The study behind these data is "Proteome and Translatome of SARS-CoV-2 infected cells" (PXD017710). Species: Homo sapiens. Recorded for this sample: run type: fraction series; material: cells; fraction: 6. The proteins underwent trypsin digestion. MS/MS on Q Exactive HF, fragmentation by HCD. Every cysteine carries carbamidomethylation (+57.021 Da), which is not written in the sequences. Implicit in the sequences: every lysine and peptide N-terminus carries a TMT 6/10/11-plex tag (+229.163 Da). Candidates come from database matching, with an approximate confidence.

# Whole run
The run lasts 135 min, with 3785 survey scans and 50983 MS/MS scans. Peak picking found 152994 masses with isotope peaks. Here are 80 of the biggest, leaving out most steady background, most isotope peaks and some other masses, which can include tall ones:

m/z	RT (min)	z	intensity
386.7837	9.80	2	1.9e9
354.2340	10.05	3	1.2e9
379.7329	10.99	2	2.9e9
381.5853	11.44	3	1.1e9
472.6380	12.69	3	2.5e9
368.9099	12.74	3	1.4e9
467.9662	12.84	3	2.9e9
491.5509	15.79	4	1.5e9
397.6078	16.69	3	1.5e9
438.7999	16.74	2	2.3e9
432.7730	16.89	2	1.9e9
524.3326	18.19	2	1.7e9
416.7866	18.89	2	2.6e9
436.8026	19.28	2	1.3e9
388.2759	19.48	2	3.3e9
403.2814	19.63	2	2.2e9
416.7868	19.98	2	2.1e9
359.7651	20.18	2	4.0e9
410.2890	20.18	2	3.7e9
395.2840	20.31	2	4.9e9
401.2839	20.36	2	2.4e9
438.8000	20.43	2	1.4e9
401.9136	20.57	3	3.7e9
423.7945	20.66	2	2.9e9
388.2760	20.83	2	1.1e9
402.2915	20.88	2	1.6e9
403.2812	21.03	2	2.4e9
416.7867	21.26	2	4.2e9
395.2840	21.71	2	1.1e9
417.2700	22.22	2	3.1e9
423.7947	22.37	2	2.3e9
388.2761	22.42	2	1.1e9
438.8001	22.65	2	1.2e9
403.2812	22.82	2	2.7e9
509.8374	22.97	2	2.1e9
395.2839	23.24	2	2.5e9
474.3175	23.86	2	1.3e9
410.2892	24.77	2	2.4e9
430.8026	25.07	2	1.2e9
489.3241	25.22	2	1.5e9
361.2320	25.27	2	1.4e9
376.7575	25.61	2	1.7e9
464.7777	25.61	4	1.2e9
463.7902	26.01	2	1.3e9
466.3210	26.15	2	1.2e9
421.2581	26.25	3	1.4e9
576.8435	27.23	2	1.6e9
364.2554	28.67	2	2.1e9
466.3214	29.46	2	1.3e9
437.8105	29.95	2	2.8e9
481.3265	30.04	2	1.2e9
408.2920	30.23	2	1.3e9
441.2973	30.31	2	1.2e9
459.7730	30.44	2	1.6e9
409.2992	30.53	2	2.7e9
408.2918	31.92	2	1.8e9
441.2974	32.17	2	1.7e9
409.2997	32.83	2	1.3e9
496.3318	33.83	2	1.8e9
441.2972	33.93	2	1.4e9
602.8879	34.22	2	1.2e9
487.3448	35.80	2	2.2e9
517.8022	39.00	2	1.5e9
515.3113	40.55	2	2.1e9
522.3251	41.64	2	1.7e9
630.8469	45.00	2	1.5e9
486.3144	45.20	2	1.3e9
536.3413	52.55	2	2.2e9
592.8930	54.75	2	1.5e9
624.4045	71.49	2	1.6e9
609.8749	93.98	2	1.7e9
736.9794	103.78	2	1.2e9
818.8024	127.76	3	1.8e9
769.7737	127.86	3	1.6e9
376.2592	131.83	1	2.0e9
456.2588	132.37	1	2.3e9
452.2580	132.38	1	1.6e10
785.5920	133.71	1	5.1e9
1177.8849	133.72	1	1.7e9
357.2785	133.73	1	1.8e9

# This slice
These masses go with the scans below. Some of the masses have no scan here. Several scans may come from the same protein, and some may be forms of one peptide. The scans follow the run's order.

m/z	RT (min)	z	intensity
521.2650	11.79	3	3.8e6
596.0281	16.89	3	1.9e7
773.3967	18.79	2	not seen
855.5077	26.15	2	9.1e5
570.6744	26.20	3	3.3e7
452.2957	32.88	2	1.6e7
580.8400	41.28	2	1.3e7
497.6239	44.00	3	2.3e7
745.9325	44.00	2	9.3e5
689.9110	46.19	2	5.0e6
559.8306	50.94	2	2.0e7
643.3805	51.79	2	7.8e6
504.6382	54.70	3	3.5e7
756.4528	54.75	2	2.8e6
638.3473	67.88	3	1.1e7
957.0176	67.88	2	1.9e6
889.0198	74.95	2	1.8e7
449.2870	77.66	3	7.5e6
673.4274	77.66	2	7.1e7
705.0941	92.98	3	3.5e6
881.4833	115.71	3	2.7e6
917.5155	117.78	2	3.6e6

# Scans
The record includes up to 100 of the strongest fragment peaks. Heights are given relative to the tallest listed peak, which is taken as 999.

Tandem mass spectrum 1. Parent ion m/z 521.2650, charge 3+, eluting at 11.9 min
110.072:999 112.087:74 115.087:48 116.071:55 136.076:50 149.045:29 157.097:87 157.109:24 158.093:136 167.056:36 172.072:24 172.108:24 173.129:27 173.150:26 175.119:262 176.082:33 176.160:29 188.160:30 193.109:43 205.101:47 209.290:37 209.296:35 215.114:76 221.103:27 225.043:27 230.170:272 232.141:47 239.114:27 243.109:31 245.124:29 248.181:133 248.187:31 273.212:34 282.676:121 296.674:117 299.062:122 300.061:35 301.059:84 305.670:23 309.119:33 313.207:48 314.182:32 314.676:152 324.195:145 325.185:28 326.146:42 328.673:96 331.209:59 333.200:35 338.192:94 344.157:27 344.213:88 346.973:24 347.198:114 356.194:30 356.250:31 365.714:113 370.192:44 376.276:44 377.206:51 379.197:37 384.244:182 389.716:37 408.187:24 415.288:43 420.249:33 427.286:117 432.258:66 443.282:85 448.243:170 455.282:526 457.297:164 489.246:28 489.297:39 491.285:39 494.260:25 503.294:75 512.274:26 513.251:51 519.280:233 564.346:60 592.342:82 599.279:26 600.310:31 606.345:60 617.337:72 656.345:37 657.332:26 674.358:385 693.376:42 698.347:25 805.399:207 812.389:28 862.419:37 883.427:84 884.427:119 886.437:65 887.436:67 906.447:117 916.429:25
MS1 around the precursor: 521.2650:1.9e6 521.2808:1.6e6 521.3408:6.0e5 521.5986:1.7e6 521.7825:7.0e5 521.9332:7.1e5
Match: M[Oxidation]AAHTMGNATVGR
Estimated probability: 0.99
Source protein: Lamina-associated polypeptide 2, isoform alpha (TMPO, P42166)
Ion assignments: 110.07 -> imm H, 112.09 -> imm R-NH3, 157.10 -> internal VG, 157.11 -> y1-H2O+, 158.09 -> y1-NH3+, 172.07 -> internal GN, 175.12 -> y1+, 215.11 -> y2-NH3+, 221.10 -> internal HT-H2O, 230.17 -> intact tag, 232.14 -> y2+, 239.11 -> internal HT, 243.11 -> internal GNA, 314.18 -> y3-NH3+, 328.67 -> b4++, 331.21 -> y3+, 344.16 -> internal GNAT, 370.19 -> b5-H2O++, 377.21 -> b1+, 379.20 -> b5++, 384.24 -> b2-CH4SO+, 420.25 -> a2+, 432.26 -> y4+, 448.24 -> b2+, 455.28 -> b3-CH4SO+, 491.29 -> a3+, 503.29 -> y5+, 513.25 -> y10-H2O++, 519.28 -> b3+, 592.34 -> b4-CH4SO+, 600.31 -> y6-NH3+, 617.34 -> y6+, 656.35 -> b4+, 657.33 -> y7-NH3+, 674.36 -> y7+, 805.40 -> y8+, 906.45 -> y9+

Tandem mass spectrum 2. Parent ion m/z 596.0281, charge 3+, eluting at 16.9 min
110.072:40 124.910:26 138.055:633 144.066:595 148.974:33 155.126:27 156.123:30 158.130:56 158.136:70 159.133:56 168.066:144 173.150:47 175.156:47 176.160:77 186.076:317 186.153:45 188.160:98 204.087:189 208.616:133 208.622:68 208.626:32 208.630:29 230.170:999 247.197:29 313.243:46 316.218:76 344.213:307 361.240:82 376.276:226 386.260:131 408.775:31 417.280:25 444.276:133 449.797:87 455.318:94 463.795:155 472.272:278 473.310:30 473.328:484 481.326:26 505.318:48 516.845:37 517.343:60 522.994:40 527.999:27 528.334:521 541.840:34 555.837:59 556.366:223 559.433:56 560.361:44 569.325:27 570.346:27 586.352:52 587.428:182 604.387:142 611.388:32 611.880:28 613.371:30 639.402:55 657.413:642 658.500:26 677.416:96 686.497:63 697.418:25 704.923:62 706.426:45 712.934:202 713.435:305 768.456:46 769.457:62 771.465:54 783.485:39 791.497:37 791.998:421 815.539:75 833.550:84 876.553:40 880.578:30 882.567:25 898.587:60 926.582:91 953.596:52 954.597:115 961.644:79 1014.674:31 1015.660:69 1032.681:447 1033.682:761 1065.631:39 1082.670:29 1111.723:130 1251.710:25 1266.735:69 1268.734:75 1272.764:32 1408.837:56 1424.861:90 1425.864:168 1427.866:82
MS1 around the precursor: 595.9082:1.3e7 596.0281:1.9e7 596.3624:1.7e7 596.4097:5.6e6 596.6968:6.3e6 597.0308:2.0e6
Match: none found

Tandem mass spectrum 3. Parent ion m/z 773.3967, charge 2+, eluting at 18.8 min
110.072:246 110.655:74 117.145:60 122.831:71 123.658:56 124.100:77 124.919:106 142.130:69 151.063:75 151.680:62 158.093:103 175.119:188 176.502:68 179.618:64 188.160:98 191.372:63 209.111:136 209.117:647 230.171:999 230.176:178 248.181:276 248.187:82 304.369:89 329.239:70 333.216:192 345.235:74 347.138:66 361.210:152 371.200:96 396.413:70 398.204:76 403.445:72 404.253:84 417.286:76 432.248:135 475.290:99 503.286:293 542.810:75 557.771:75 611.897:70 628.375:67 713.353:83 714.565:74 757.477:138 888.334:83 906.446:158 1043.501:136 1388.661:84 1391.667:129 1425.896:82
Relative to scan 1, the neutral mass is about 15.99 Da lighter. The peaks in common include scan 1's y1+ and y9+. Moved by the same mass: scan 1's b1+ to 361.21, b2+ to 432.25, b3+ to 503.29.
Match: MAAHTMGNATVGR
Estimated probability: 0.99
Source protein: Lamina-associated polypeptide 2, isoform alpha (TMPO, P42166)
Ion assignments: 110.07 -> imm H, 158.09 -> y1-NH3+, 175.12 -> y1+, 230.17 -> intact tag, 333.22 -> a1+, 361.21 -> b1+, 404.25 -> a2+, 432.25 -> b2+, 475.29 -> a3+, 503.29 -> b3+, 557.77 -> b9++, 906.45 -> y9+, 1043.50 -> b8+

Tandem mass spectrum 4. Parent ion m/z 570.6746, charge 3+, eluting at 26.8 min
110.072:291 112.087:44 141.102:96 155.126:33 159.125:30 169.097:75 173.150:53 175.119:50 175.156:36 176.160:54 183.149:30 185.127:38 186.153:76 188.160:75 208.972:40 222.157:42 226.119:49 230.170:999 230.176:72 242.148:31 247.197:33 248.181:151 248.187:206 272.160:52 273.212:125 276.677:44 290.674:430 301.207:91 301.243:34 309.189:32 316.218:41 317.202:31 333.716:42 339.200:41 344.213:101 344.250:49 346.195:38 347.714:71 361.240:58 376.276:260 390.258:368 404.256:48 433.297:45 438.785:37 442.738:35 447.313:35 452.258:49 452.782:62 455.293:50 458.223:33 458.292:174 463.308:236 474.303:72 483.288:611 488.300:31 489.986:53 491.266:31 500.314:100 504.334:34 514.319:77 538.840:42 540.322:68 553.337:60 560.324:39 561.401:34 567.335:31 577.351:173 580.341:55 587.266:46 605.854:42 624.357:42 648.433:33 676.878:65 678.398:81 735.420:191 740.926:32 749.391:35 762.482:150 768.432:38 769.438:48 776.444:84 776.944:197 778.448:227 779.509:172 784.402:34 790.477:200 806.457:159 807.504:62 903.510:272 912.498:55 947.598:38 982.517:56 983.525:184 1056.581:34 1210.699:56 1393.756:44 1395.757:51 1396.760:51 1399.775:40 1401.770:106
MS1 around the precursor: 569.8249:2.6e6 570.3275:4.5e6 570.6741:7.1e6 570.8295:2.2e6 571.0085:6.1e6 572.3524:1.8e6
Match: NRPPLPAGTNSK
Estimated probability: 0.99
Source protein: Lamina-associated polypeptide 2, isoform alpha (TMPO, P42166)
Ion assignments: 112.09 -> imm R-NH3, 226.12 -> internal PAG, 230.17 -> intact tag, 242.15 -> b2-NH3++, 290.67 -> b3-NH3++, 316.22 -> a1+, 339.20 -> b4-NH3++, 344.21 -> b1+, 347.71 -> b4++, 376.28 -> y1+, 404.26 -> b5++, 452.26 -> y7++, 452.78 -> b6++, 463.31 -> y2+, 483.29 -> b2-NH3+, 488.30 -> b7++, 500.31 -> b2+, 560.32 -> y3-NH3+, 567.34 -> b9++, 577.35 -> y3+, 580.34 -> b3-NH3+, 605.85 -> y10++, 624.36 -> b10++, 678.40 -> y4+, 735.42 -> y5+, 779.51 -> a5+, 790.48 -> b5-NH3+, 806.46 -> y6+, 807.50 -> b5+, 903.51 -> y7+, 1210.70 -> y10+

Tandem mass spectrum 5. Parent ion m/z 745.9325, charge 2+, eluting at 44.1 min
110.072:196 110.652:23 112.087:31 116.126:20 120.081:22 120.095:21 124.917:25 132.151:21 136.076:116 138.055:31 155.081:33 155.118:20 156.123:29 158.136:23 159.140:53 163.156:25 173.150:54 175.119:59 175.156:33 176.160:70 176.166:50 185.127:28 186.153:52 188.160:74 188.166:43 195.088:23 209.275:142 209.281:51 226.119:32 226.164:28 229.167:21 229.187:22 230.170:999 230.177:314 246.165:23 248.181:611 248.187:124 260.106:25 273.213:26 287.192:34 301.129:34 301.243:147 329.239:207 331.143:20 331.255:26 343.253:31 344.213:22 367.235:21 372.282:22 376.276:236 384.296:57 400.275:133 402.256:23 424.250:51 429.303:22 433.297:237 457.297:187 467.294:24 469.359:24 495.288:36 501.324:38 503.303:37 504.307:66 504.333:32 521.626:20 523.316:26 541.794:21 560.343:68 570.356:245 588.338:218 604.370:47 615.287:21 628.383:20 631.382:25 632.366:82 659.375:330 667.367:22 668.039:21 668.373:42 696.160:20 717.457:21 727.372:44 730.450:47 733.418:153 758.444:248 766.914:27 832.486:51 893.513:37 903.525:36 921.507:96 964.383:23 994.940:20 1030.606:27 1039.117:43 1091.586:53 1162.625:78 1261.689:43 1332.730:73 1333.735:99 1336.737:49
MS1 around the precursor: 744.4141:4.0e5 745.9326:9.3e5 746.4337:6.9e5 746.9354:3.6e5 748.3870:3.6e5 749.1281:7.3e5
Match: VAGMAVYHGK
Estimated probability: 0.99
Source protein: E3 ubiquitin-protein ligase NEDD4 (NEDD4, P46934)
Ion assignments: 110.07 -> imm H, 136.08 -> imm Y, 230.17 -> intact tag, 260.11 -> internal AGM, 301.24 -> a1+, 329.24 -> b1+, 331.14 -> internal AGMA, 372.28 -> a2+, 376.28 -> y1+, 400.28 -> b2+, 429.30 -> a3+, 433.30 -> y2+, 457.30 -> b3+, 560.34 -> a4+, 570.36 -> y3+, 588.34 -> b4+, 631.38 -> a5+, 659.38 -> b5+, 730.45 -> a6+, 733.42 -> y4+, 758.44 -> b6+, 832.49 -> y5+, 893.51 -> a7+, 903.53 -> y6+, 921.51 -> b7+, 1091.59 -> y8+, 1162.63 -> y9+

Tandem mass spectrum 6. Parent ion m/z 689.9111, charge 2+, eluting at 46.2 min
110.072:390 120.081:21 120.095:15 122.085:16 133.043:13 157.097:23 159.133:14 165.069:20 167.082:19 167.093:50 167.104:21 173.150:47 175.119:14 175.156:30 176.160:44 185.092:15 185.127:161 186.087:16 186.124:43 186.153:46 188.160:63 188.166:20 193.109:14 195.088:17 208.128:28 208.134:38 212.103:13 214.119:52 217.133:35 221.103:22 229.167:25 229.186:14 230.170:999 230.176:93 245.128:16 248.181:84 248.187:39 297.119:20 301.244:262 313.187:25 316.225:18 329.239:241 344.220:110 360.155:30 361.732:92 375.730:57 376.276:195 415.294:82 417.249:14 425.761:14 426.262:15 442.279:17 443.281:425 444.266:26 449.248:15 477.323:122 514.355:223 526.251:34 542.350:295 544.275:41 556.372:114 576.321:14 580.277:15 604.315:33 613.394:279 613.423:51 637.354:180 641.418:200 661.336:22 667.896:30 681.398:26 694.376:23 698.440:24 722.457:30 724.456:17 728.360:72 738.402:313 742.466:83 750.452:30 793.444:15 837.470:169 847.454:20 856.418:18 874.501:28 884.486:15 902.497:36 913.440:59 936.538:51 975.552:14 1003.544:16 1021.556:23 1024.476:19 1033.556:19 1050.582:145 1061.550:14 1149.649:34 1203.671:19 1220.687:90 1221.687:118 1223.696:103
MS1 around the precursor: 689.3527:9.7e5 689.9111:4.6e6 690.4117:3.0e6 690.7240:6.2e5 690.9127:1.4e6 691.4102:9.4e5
Match: VNVVTCTK
Estimated probability: 0.99
Source protein: Suppressor of tumorigenicity 14 protein (ST14, Q9Y5Y6)
Ion assignments: 133.04 -> imm C(cam), 186.12 -> internal NV-CO, 214.12 -> internal NV, 230.17 -> intact tag, 301.24 -> a1+, 313.19 -> internal NVV, 329.24 -> b1+, 376.28 -> y1+, 443.28 -> b2+, 477.32 -> y2+, 514.36 -> a3+, 542.35 -> b3+, 613.42 -> a4+, 637.35 -> y3+, 641.42 -> b4+, 681.40 -> precursor-NH3++, 724.46 -> b5-H2O+, 738.40 -> y4+, 742.47 -> b5+, 837.47 -> y5+, 874.50 -> a6+, 884.49 -> b6-H2O+, 902.50 -> b6+, 936.54 -> y6+, 975.55 -> a7+, 1003.54 -> b7+, 1033.56 -> y7-NH3+, 1050.58 -> y7+

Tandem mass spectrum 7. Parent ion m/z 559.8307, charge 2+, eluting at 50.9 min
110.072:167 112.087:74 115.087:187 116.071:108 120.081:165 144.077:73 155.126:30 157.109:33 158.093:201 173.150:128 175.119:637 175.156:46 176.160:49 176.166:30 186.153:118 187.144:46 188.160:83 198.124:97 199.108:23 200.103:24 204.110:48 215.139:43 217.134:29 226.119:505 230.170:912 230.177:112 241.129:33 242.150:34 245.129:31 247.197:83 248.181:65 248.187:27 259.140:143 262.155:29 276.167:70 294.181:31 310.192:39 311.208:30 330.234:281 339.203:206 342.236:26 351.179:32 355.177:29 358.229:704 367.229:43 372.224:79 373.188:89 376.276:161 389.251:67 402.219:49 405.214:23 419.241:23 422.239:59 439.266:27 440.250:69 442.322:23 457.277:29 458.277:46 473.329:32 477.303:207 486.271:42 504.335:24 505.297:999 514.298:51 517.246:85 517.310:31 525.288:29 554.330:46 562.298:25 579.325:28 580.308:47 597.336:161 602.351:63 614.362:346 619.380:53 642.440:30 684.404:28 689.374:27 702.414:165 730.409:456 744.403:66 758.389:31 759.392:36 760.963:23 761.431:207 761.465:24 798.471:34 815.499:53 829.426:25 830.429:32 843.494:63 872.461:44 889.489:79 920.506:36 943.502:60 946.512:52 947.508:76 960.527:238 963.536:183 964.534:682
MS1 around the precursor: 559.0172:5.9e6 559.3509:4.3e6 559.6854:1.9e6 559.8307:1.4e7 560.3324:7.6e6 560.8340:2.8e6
Match: QFPQLTR
Estimated probability: 0.99
Source protein: NADH dehydrogenase [ubiquinone] 1 beta subcomplex subunit 2, mitochondrial (NDUFB2, O95178)
Ion assignments: 112.09 -> imm R-NH3, 120.08 -> imm F, 157.11 -> y1-H2O+, 158.09 -> y1-NH3+, 175.12 -> y1+, 187.14 -> internal LT-CO, 198.12 -> internal PQ-CO, 215.14 -> internal LT, 217.13 -> internal FP-CO, 226.12 -> internal PQ, 230.17 -> intact tag, 242.15 -> internal QL, 245.13 -> internal FP, 259.14 -> y2-NH3+, 276.17 -> y2+, 330.23 -> a1+, 339.20 -> internal PQL, 358.23 -> b1+, 372.22 -> y3-NH3+, 373.19 -> internal FPQ, 389.25 -> y3+, 440.25 -> internal PQLT, 477.30 -> a2+, 486.27 -> internal FPQL, 505.30 -> b2+, 517.31 -> y4+, 597.34 -> y5-NH3+, 602.35 -> b3+, 614.36 -> y5+, 702.41 -> a4+, 730.41 -> b4+, 744.40 -> y6-NH3+, 761.43 -> y6+, 815.50 -> a5+, 843.49 -> b5+

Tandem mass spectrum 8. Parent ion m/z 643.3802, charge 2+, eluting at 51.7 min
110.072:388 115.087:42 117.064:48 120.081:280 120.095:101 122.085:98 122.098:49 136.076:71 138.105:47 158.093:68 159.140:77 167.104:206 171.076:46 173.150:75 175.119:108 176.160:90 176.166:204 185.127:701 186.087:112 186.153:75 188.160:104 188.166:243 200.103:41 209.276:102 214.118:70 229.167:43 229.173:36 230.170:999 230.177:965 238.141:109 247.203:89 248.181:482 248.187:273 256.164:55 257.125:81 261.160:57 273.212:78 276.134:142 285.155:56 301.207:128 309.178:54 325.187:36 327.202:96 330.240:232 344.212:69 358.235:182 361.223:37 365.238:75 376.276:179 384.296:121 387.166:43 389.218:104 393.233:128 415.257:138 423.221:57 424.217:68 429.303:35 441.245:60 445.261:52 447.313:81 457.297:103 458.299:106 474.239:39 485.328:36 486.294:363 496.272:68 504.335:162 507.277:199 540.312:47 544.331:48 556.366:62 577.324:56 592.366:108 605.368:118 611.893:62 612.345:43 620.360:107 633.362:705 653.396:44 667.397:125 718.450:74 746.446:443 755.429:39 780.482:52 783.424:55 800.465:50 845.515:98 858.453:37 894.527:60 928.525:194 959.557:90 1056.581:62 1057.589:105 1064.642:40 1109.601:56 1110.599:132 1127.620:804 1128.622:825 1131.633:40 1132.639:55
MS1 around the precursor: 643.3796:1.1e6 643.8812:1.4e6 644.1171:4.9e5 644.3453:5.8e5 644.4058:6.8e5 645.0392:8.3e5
Match: unassigned

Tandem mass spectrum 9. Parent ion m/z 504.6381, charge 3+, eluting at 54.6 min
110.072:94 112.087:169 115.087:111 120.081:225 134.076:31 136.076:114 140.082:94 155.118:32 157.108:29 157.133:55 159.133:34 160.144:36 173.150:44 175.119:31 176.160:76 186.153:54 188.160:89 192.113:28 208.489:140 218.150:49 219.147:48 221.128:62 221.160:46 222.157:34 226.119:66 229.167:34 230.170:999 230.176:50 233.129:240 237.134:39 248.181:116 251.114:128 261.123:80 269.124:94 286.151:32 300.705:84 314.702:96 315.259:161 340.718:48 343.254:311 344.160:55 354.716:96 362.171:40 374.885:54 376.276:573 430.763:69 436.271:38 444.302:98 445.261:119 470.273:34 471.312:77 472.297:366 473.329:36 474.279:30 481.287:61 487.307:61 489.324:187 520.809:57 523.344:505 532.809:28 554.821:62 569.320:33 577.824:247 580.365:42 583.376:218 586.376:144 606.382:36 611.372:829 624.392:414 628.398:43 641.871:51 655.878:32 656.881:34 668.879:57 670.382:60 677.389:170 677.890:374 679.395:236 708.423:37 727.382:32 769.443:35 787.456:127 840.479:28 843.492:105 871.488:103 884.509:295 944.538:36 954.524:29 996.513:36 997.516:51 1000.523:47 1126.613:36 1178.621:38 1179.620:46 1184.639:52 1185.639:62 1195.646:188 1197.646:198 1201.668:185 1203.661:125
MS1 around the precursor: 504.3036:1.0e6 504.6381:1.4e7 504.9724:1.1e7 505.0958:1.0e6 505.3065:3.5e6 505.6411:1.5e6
Match: LERPYTFK
Estimated probability: 0.99
Source protein: E3 ubiquitin-protein ligase NEDD4 (NEDD4, P46934)
Ion assignments: 112.09 -> imm R-NH3, 120.08 -> imm F, 136.08 -> imm Y, 230.17 -> intact tag, 314.70 -> b3++, 315.26 -> a1+, 343.25 -> b1+, 344.16 -> internal PYT-H2O, 354.72 -> b4-NH3++, 362.17 -> internal PYT, 376.28 -> y1+, 444.30 -> a2+, 472.30 -> b2+, 520.81 -> y6++, 523.34 -> y2+, 606.38 -> y3-H2O+, 611.37 -> b3-NH3+, 624.39 -> y3+, 628.40 -> b3+, 708.42 -> b4-NH3+, 769.44 -> y4-H2O+, 787.46 -> y4+, 871.49 -> b5-NH3+, 884.51 -> y5+

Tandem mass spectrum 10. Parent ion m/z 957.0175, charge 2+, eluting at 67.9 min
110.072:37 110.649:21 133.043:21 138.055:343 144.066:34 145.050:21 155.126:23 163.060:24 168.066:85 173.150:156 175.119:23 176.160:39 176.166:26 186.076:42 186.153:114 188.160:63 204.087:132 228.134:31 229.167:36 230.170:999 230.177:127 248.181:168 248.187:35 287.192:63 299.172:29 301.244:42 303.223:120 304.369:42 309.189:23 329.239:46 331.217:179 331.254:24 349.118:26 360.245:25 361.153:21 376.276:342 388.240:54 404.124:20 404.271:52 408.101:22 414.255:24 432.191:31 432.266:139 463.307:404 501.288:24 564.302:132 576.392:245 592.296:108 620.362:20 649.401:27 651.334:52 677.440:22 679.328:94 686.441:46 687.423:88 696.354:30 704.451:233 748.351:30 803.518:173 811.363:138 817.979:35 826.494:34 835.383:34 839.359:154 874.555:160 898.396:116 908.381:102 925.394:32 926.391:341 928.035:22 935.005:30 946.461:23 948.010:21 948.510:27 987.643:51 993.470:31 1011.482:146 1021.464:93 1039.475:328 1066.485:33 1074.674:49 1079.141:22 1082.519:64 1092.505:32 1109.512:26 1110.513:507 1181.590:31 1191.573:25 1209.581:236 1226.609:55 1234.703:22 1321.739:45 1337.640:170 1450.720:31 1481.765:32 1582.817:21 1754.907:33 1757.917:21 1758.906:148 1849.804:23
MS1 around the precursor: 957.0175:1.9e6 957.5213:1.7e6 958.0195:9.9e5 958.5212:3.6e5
Match: TTCSCSLAVQLSK
Estimated probability: 0.99
Source protein: ATPase GET3 (GET3, O43681)
Ion assignments: 133.04 -> imm C(cam), 228.13 -> internal VQ, 230.17 -> intact tag, 299.17 -> internal AVQ, 303.22 -> a1+, 331.22 -> b1+, 349.12 -> internal TCS, 361.15 -> internal CSL, 376.28 -> y1+, 404.27 -> a2+, 408.10 -> internal CSC, 414.26 -> b2-H2O+, 432.19 -> internal CSLA, 432.27 -> b2+, 463.31 -> y2+, 564.30 -> a3+, 576.39 -> y3+, 592.30 -> b3+, 651.33 -> a4+, 679.33 -> b4+, 686.44 -> y4-H2O+, 687.42 -> y4-NH3+, 704.45 -> y4+, 803.52 -> y5+, 811.36 -> a5+, 839.36 -> b5+, 874.56 -> y6+, 898.40 -> a6+, 908.38 -> b6-H2O+, 926.39 -> b6+, 948.01 -> precursor-H2O++, 948.51 -> precursor-NH3++, 987.64 -> y7+, 1011.48 -> a7+, 1021.46 -> b7-H2O+, 1039.48 -> b7+, 1074.67 -> y8+, 1082.52 -> a8+, 1092.51 -> b8-H2O+, 1110.51 -> b8+, 1181.59 -> a9+, 1191.57 -> b9-H2O+, 1209.58 -> b9+, 1234.70 -> y9+, 1321.74 -> y10+, 1337.64 -> b10+, 1450.72 -> b11+, 1481.77 -> y11+, 1582.82 -> y12+

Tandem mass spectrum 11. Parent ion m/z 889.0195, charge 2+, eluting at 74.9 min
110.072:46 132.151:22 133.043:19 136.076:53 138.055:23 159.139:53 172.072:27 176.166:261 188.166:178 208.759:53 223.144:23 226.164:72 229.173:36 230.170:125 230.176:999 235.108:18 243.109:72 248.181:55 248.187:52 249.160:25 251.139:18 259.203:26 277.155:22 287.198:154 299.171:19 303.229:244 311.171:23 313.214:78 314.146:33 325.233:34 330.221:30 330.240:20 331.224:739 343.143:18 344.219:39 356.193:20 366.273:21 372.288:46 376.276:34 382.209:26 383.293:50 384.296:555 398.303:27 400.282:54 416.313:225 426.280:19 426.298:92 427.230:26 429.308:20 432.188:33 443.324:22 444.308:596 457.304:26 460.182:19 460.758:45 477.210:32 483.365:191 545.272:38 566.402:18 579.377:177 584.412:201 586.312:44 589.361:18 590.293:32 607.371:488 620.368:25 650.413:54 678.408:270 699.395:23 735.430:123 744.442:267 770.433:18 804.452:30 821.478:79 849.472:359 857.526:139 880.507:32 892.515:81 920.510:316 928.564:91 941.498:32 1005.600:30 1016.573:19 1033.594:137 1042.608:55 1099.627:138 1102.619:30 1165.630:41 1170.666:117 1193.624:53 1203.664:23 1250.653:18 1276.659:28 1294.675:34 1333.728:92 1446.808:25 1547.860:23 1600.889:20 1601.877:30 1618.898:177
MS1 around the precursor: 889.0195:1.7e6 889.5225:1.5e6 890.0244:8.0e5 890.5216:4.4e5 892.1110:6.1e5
Match: TLYQLQ[Deamidated]AERIRR
Estimated probability: 0.65
Competing matches: TLYQLQAERIR[Deamidated]R, probability 0.10; something else, probability 0.25
These differ only in where the modification sits.
Source protein: UDP-N-acetylhexosamine pyrophosphorylase-like protein 1 (UAP1L1, Q3KQV9), if the peptide is right
Ion assignments (best match): 136.08 -> imm Y, 230.17 -> intact tag, 331.22 -> b1+, 416.31 -> a2+, 426.30 -> b2-H2O+, 444.31 -> b2+, 579.38 -> a3+, 589.36 -> b3-H2O+, 607.37 -> b3+, 735.43 -> b4+, 880.51 -> precursor-NH3++, 1042.61 -> y8+, 1170.67 -> y9+, 1333.73 -> b9+, 1446.81 -> b10+

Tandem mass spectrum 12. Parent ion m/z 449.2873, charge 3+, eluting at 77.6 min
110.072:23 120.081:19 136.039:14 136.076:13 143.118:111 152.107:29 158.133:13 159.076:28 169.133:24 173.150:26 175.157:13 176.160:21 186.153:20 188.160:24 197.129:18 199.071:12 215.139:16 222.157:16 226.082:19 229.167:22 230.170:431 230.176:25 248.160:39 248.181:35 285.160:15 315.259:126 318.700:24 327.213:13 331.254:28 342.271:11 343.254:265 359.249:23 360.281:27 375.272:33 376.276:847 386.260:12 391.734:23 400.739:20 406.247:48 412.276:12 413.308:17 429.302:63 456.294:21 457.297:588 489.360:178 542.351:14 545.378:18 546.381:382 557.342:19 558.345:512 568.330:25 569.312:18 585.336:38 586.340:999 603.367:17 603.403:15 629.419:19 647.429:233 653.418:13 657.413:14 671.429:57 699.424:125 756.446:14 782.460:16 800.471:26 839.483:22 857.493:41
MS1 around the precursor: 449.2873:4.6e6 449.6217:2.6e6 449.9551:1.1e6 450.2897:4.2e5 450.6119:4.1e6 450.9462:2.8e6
Match: INELTGIK
Estimated probability: 0.99
Source protein: 26S proteasome regulatory subunit 7 (PSMC2, P35998)
Ion assignments: 159.08 -> internal TG, 197.13 -> internal LT-H2O, 215.14 -> internal LT, 230.17 -> intact tag, 315.26 -> a1+, 343.25 -> b1+, 359.25 -> y1-NH3+, 376.28 -> y1+, 429.30 -> a2+, 457.30 -> b2+, 489.36 -> y2+, 546.38 -> y3+, 558.35 -> a3+, 568.33 -> b3-H2O+, 569.31 -> b3-NH3+, 586.34 -> b3+, 629.42 -> y4-H2O+, 647.43 -> y4+, 671.43 -> a4+, 699.42 -> b4+, 782.46 -> b5-H2O+, 800.47 -> b5+, 839.48 -> b6-H2O+, 857.49 -> b6+

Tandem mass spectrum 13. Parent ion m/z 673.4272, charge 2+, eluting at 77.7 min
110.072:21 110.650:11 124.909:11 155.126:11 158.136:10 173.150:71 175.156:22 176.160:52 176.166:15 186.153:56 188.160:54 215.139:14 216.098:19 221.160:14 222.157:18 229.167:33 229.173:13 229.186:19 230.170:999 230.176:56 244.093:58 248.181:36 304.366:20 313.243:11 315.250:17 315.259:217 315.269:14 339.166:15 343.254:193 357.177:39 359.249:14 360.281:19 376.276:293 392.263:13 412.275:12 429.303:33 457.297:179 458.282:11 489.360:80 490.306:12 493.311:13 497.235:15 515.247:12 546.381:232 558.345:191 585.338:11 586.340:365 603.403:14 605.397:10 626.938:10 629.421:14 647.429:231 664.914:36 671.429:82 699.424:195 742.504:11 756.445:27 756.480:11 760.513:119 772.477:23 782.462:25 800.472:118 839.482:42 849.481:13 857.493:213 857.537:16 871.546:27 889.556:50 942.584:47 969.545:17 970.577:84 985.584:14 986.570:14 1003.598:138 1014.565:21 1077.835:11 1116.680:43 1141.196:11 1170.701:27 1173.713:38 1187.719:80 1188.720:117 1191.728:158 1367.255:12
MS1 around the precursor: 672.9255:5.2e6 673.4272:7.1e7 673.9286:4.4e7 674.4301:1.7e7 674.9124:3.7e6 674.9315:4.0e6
Same neutral mass as scan 12, in a different charge state and at about the same time. The peaks in common include scan 12's b3+, b4+, b5+, b6+, y1+, y2+, y3+ and y4+.
Match: INELTGIK
Estimated probability: 0.99
Source protein: 26S proteasome regulatory subunit 7 (PSMC2, P35998)
Ion assignments: 215.14 -> internal LT, 216.10 -> internal NE-CO, 230.17 -> intact tag, 244.09 -> internal NE, 315.26 -> a1+, 339.17 -> internal NEL-H2O, 343.25 -> b1+, 357.18 -> internal NEL, 359.25 -> y1-NH3+, 376.28 -> y1+, 429.30 -> a2+, 457.30 -> b2+, 489.36 -> y2+, 546.38 -> y3+, 558.35 -> a3+, 586.34 -> b3+, 629.42 -> y4-H2O+, 647.43 -> y4+, 664.91 -> precursor-NH3++, 671.43 -> a4+, 699.42 -> b4+, 742.50 -> y5-H2O+, 760.51 -> y5+, 772.48 -> a5+, 782.46 -> b5-H2O+, 800.47 -> b5+, 839.48 -> b6-H2O+, 857.49 -> b6+, 871.55 -> y6-H2O+, 889.56 -> y6+, 942.58 -> a7+, 970.58 -> b7+, 985.58 -> y7-H2O+, 986.57 -> y7-NH3+, 1003.60 -> y7+

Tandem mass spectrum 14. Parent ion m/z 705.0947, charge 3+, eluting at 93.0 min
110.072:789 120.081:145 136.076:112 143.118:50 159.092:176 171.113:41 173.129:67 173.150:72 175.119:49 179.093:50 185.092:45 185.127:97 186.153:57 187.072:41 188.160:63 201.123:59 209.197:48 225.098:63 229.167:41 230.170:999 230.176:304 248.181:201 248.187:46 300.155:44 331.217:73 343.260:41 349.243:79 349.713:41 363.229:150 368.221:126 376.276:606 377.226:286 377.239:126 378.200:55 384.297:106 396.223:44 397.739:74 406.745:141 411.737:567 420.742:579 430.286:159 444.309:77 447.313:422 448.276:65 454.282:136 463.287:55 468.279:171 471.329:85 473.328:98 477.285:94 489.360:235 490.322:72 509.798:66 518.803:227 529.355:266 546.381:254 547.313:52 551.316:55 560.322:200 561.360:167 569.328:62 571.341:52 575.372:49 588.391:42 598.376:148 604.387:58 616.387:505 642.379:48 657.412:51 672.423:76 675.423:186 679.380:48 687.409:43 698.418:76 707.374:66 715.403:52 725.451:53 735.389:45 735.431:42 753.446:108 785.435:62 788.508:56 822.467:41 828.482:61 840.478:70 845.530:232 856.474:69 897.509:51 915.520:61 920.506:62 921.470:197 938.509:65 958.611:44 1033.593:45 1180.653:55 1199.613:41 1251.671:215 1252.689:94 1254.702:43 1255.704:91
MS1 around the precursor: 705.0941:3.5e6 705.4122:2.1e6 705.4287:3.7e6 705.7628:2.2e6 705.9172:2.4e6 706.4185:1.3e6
Match: TVVSHSLTTLGLEVAK
Estimated probability: 0.99
Source protein: Lamina-associated polypeptide 2, isoform alpha (TMPO, P42166)
Ion assignments: 110.07 -> imm H, 143.12 -> internal LG-CO, 171.11 -> internal LG, 173.13 -> internal SL-CO, 201.12 -> internal SL, 225.10 -> internal SH, 230.17 -> intact tag, 300.16 -> internal GLE, 331.22 -> b1+, 368.22 -> b5-H2O++, 376.28 -> y1+, 377.23 -> b5++, 411.74 -> b6-H2O++, 420.74 -> b6++, 430.29 -> b2+, 447.31 -> y2+, 468.28 -> b7-H2O++, 477.29 -> b7++, 518.80 -> b8-H2O++, 529.36 -> b3+, 546.38 -> y3+, 569.33 -> b9-H2O++, 588.39 -> a4+, 598.38 -> b4-H2O+, 616.39 -> b4+, 657.41 -> y4-H2O+, 675.42 -> y4+, 725.45 -> a5+, 735.43 -> b5-H2O+, 753.45 -> b5+, 788.51 -> y5+, 822.47 -> b6-H2O+, 840.48 -> b6+, 845.53 -> y6+, 958.61 -> y7+
Probable second peptide in the scan: FLGCVDIK [z=2] - 489.36 -> y2+, 490.32 -> b2+, 604.39 -> y3+, 707.37 -> b4+, 920.51 -> y6+, 921.47 -> b6+, 1033.59 -> y7+

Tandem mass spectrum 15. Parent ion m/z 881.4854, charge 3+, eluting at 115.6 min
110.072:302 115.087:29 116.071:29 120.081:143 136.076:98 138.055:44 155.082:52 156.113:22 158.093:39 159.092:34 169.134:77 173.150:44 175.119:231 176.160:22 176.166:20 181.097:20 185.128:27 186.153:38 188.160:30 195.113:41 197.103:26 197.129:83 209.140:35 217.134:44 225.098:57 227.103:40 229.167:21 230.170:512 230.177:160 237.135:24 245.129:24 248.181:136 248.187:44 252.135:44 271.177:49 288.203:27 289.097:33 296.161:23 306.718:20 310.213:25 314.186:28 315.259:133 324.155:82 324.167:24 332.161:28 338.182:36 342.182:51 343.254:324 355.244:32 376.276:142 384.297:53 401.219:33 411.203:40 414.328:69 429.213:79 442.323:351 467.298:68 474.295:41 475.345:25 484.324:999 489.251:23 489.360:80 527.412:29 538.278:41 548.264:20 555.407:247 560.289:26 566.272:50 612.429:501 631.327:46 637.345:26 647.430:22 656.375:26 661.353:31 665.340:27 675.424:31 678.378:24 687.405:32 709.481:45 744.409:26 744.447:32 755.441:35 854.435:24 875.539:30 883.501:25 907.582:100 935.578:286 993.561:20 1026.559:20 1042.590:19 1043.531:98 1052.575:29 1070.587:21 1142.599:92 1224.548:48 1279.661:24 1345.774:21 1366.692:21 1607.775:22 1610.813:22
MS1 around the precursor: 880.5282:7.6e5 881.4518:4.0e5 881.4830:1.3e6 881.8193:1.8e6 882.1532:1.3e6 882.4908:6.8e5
Match: LVLGPPEPPFSHVCQVGDPVLR
Estimated probability: 0.99
Source protein: Peptide deformylase, mitochondrial (PDF, Q9HBH1)
Ion assignments: 110.07 -> imm H, 120.08 -> imm F, 155.08 -> internal GP, 158.09 -> y1-NH3+, 169.13 -> internal PV-CO, 175.12 -> y1+, 195.11 -> internal PP, 197.10 -> internal SH-CO, 197.13 -> internal PV, 209.14 -> internal HV-CO, 217.13 -> internal PF-CO, 225.10 -> internal SH, 227.10 -> internal PE, 230.17 -> intact tag, 237.14 -> internal HV, 245.13 -> internal PF, 252.14 -> internal GPP, 271.18 -> y2-NH3+, 288.20 -> y2+, 289.10 -> internal CQ, 310.21 -> internal PVL, 315.26 -> a1+, 324.16 -> internal PPE, 324.17 -> internal SHV, 332.16 -> internal PFS, 342.18 -> internal PPF, 343.25 -> b1+, 414.33 -> a2+, 429.21 -> internal PPFS, 442.32 -> b2+, 467.30 -> y4-NH3+, 484.32 -> y4+, 527.41 -> a3+, 555.41 -> b3+, 566.27 -> internal PPFSH, 612.43 -> b4+, 631.33 -> y11-H2O++, 656.38 -> y6+, 665.34 -> internal PPFSHV, 709.48 -> b5+, 755.44 -> y7+, 854.44 -> y15++, 883.50 -> y8+, 907.58 -> a7+, 935.58 -> b7+, 1043.53 -> y9+, 1142.60 -> y10+, 1279.66 -> y11+, 1345.77 -> b11-H2O+, 1366.69 -> y12+, 1610.81 -> y14+

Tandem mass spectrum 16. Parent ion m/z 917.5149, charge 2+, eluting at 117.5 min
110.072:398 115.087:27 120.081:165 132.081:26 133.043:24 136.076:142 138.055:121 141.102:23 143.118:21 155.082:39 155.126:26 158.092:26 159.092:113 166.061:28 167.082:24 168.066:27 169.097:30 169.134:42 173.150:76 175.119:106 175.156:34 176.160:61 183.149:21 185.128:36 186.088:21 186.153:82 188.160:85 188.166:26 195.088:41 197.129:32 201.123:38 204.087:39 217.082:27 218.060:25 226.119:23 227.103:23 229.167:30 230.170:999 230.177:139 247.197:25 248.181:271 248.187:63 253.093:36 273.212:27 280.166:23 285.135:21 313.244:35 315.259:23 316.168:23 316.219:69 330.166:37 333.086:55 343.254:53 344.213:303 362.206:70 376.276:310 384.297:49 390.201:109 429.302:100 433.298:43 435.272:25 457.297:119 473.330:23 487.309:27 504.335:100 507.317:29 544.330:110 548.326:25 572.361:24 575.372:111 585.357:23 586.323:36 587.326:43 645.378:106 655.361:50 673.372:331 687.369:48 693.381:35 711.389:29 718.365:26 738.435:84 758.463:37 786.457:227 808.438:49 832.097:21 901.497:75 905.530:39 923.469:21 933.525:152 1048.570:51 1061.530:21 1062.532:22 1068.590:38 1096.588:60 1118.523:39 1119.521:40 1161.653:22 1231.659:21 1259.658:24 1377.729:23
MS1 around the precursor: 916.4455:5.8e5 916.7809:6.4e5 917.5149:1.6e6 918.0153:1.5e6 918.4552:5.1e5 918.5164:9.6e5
Match: NISELFYYAQK
Estimated probability: 0.99
Source protein: Mitochondrial Rho GTPase 1 (RHOT1, Q8IXI2) (or a close relative)
Ion assignments: 120.08 -> imm F, 136.08 -> imm Y, 230.17 -> intact tag, 316.22 -> a1+, 330.17 -> internal ISE, 344.21 -> b1+, 376.28 -> y1+, 390.20 -> internal ELF, 429.30 -> a2+, 457.30 -> b2+, 487.31 -> y2-NH3+, 504.34 -> y2+, 544.33 -> b3+, 575.37 -> y3+, 645.38 -> a4+, 655.36 -> b4-H2O+, 673.37 -> b4+, 738.44 -> y4+, 758.46 -> a5+, 786.46 -> b5+, 901.50 -> y5+, 905.53 -> a6+, 933.53 -> b6+, 1048.57 -> y6+, 1068.59 -> a7+, 1096.59 -> b7+, 1161.65 -> y7+, 1231.66 -> a8+, 1259.66 -> b8+, 1377.73 -> y9+
Probable second peptide in the scan: CPVTVCGDVHGQFHDLMELFR [z=3] - 175.12 -> y1+, 435.27 -> y3+, 586.32 -> b3+, 687.37 -> b4+, 808.44 -> y6+, 923.47 -> y7+, 1118.52 -> b8+

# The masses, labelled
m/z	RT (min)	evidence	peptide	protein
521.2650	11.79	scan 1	M[Oxidation]AAHTMGNATVGR	TMPO
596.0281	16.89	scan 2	unlabelled	-
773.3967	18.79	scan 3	MAAHTMGNATVGR	TMPO
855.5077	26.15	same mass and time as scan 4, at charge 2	NRPPLPAGTNSK	TMPO
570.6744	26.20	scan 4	NRPPLPAGTNSK	TMPO
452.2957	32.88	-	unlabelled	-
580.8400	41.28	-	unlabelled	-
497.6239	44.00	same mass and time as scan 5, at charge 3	VAGMAVYHGK	NEDD4
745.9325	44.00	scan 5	VAGMAVYHGK	NEDD4
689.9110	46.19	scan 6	VNVVTCTK	ST14
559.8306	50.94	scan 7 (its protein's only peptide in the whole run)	QFPQLTR	NDUFB2 (rests on one peptide)
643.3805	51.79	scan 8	unlabelled	-
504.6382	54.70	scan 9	LERPYTFK	NEDD4
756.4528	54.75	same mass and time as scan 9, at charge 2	LERPYTFK	NEDD4
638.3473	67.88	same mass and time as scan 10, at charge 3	TTCSCSLAVQLSK	GET3
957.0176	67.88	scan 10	TTCSCSLAVQLSK	GET3
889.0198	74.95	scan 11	TLYQLQ[Deamidated]AERIRR (uncertain)	UAP1L1, if the peptide is right
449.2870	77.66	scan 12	INELTGIK	PSMC2
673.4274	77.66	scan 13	INELTGIK	PSMC2
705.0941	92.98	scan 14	TVVSHSLTTLGLEVAK	TMPO
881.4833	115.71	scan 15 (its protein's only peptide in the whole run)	LVLGPPEPPFSHVCQVGDPVLR	PDF (rests on one peptide)
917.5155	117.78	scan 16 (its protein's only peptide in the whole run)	NISELFYYAQK	RHOT1 (or a close relative) (rests on one peptide)

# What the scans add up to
- Scans 1, 3, 4 and 14: 3 peptides of Lamina-associated polypeptide 2, isoform alpha (TMPO, P42166). These scans cover residues 49-60, 463-478 and 638-650 of its 694 residues.
- Scans 5 and 9: 2 peptides of E3 ubiquitin-protein ligase NEDD4 (NEDD4, P46934). These scans cover residues 539-546 and 1060-1069 of its 1319 residues.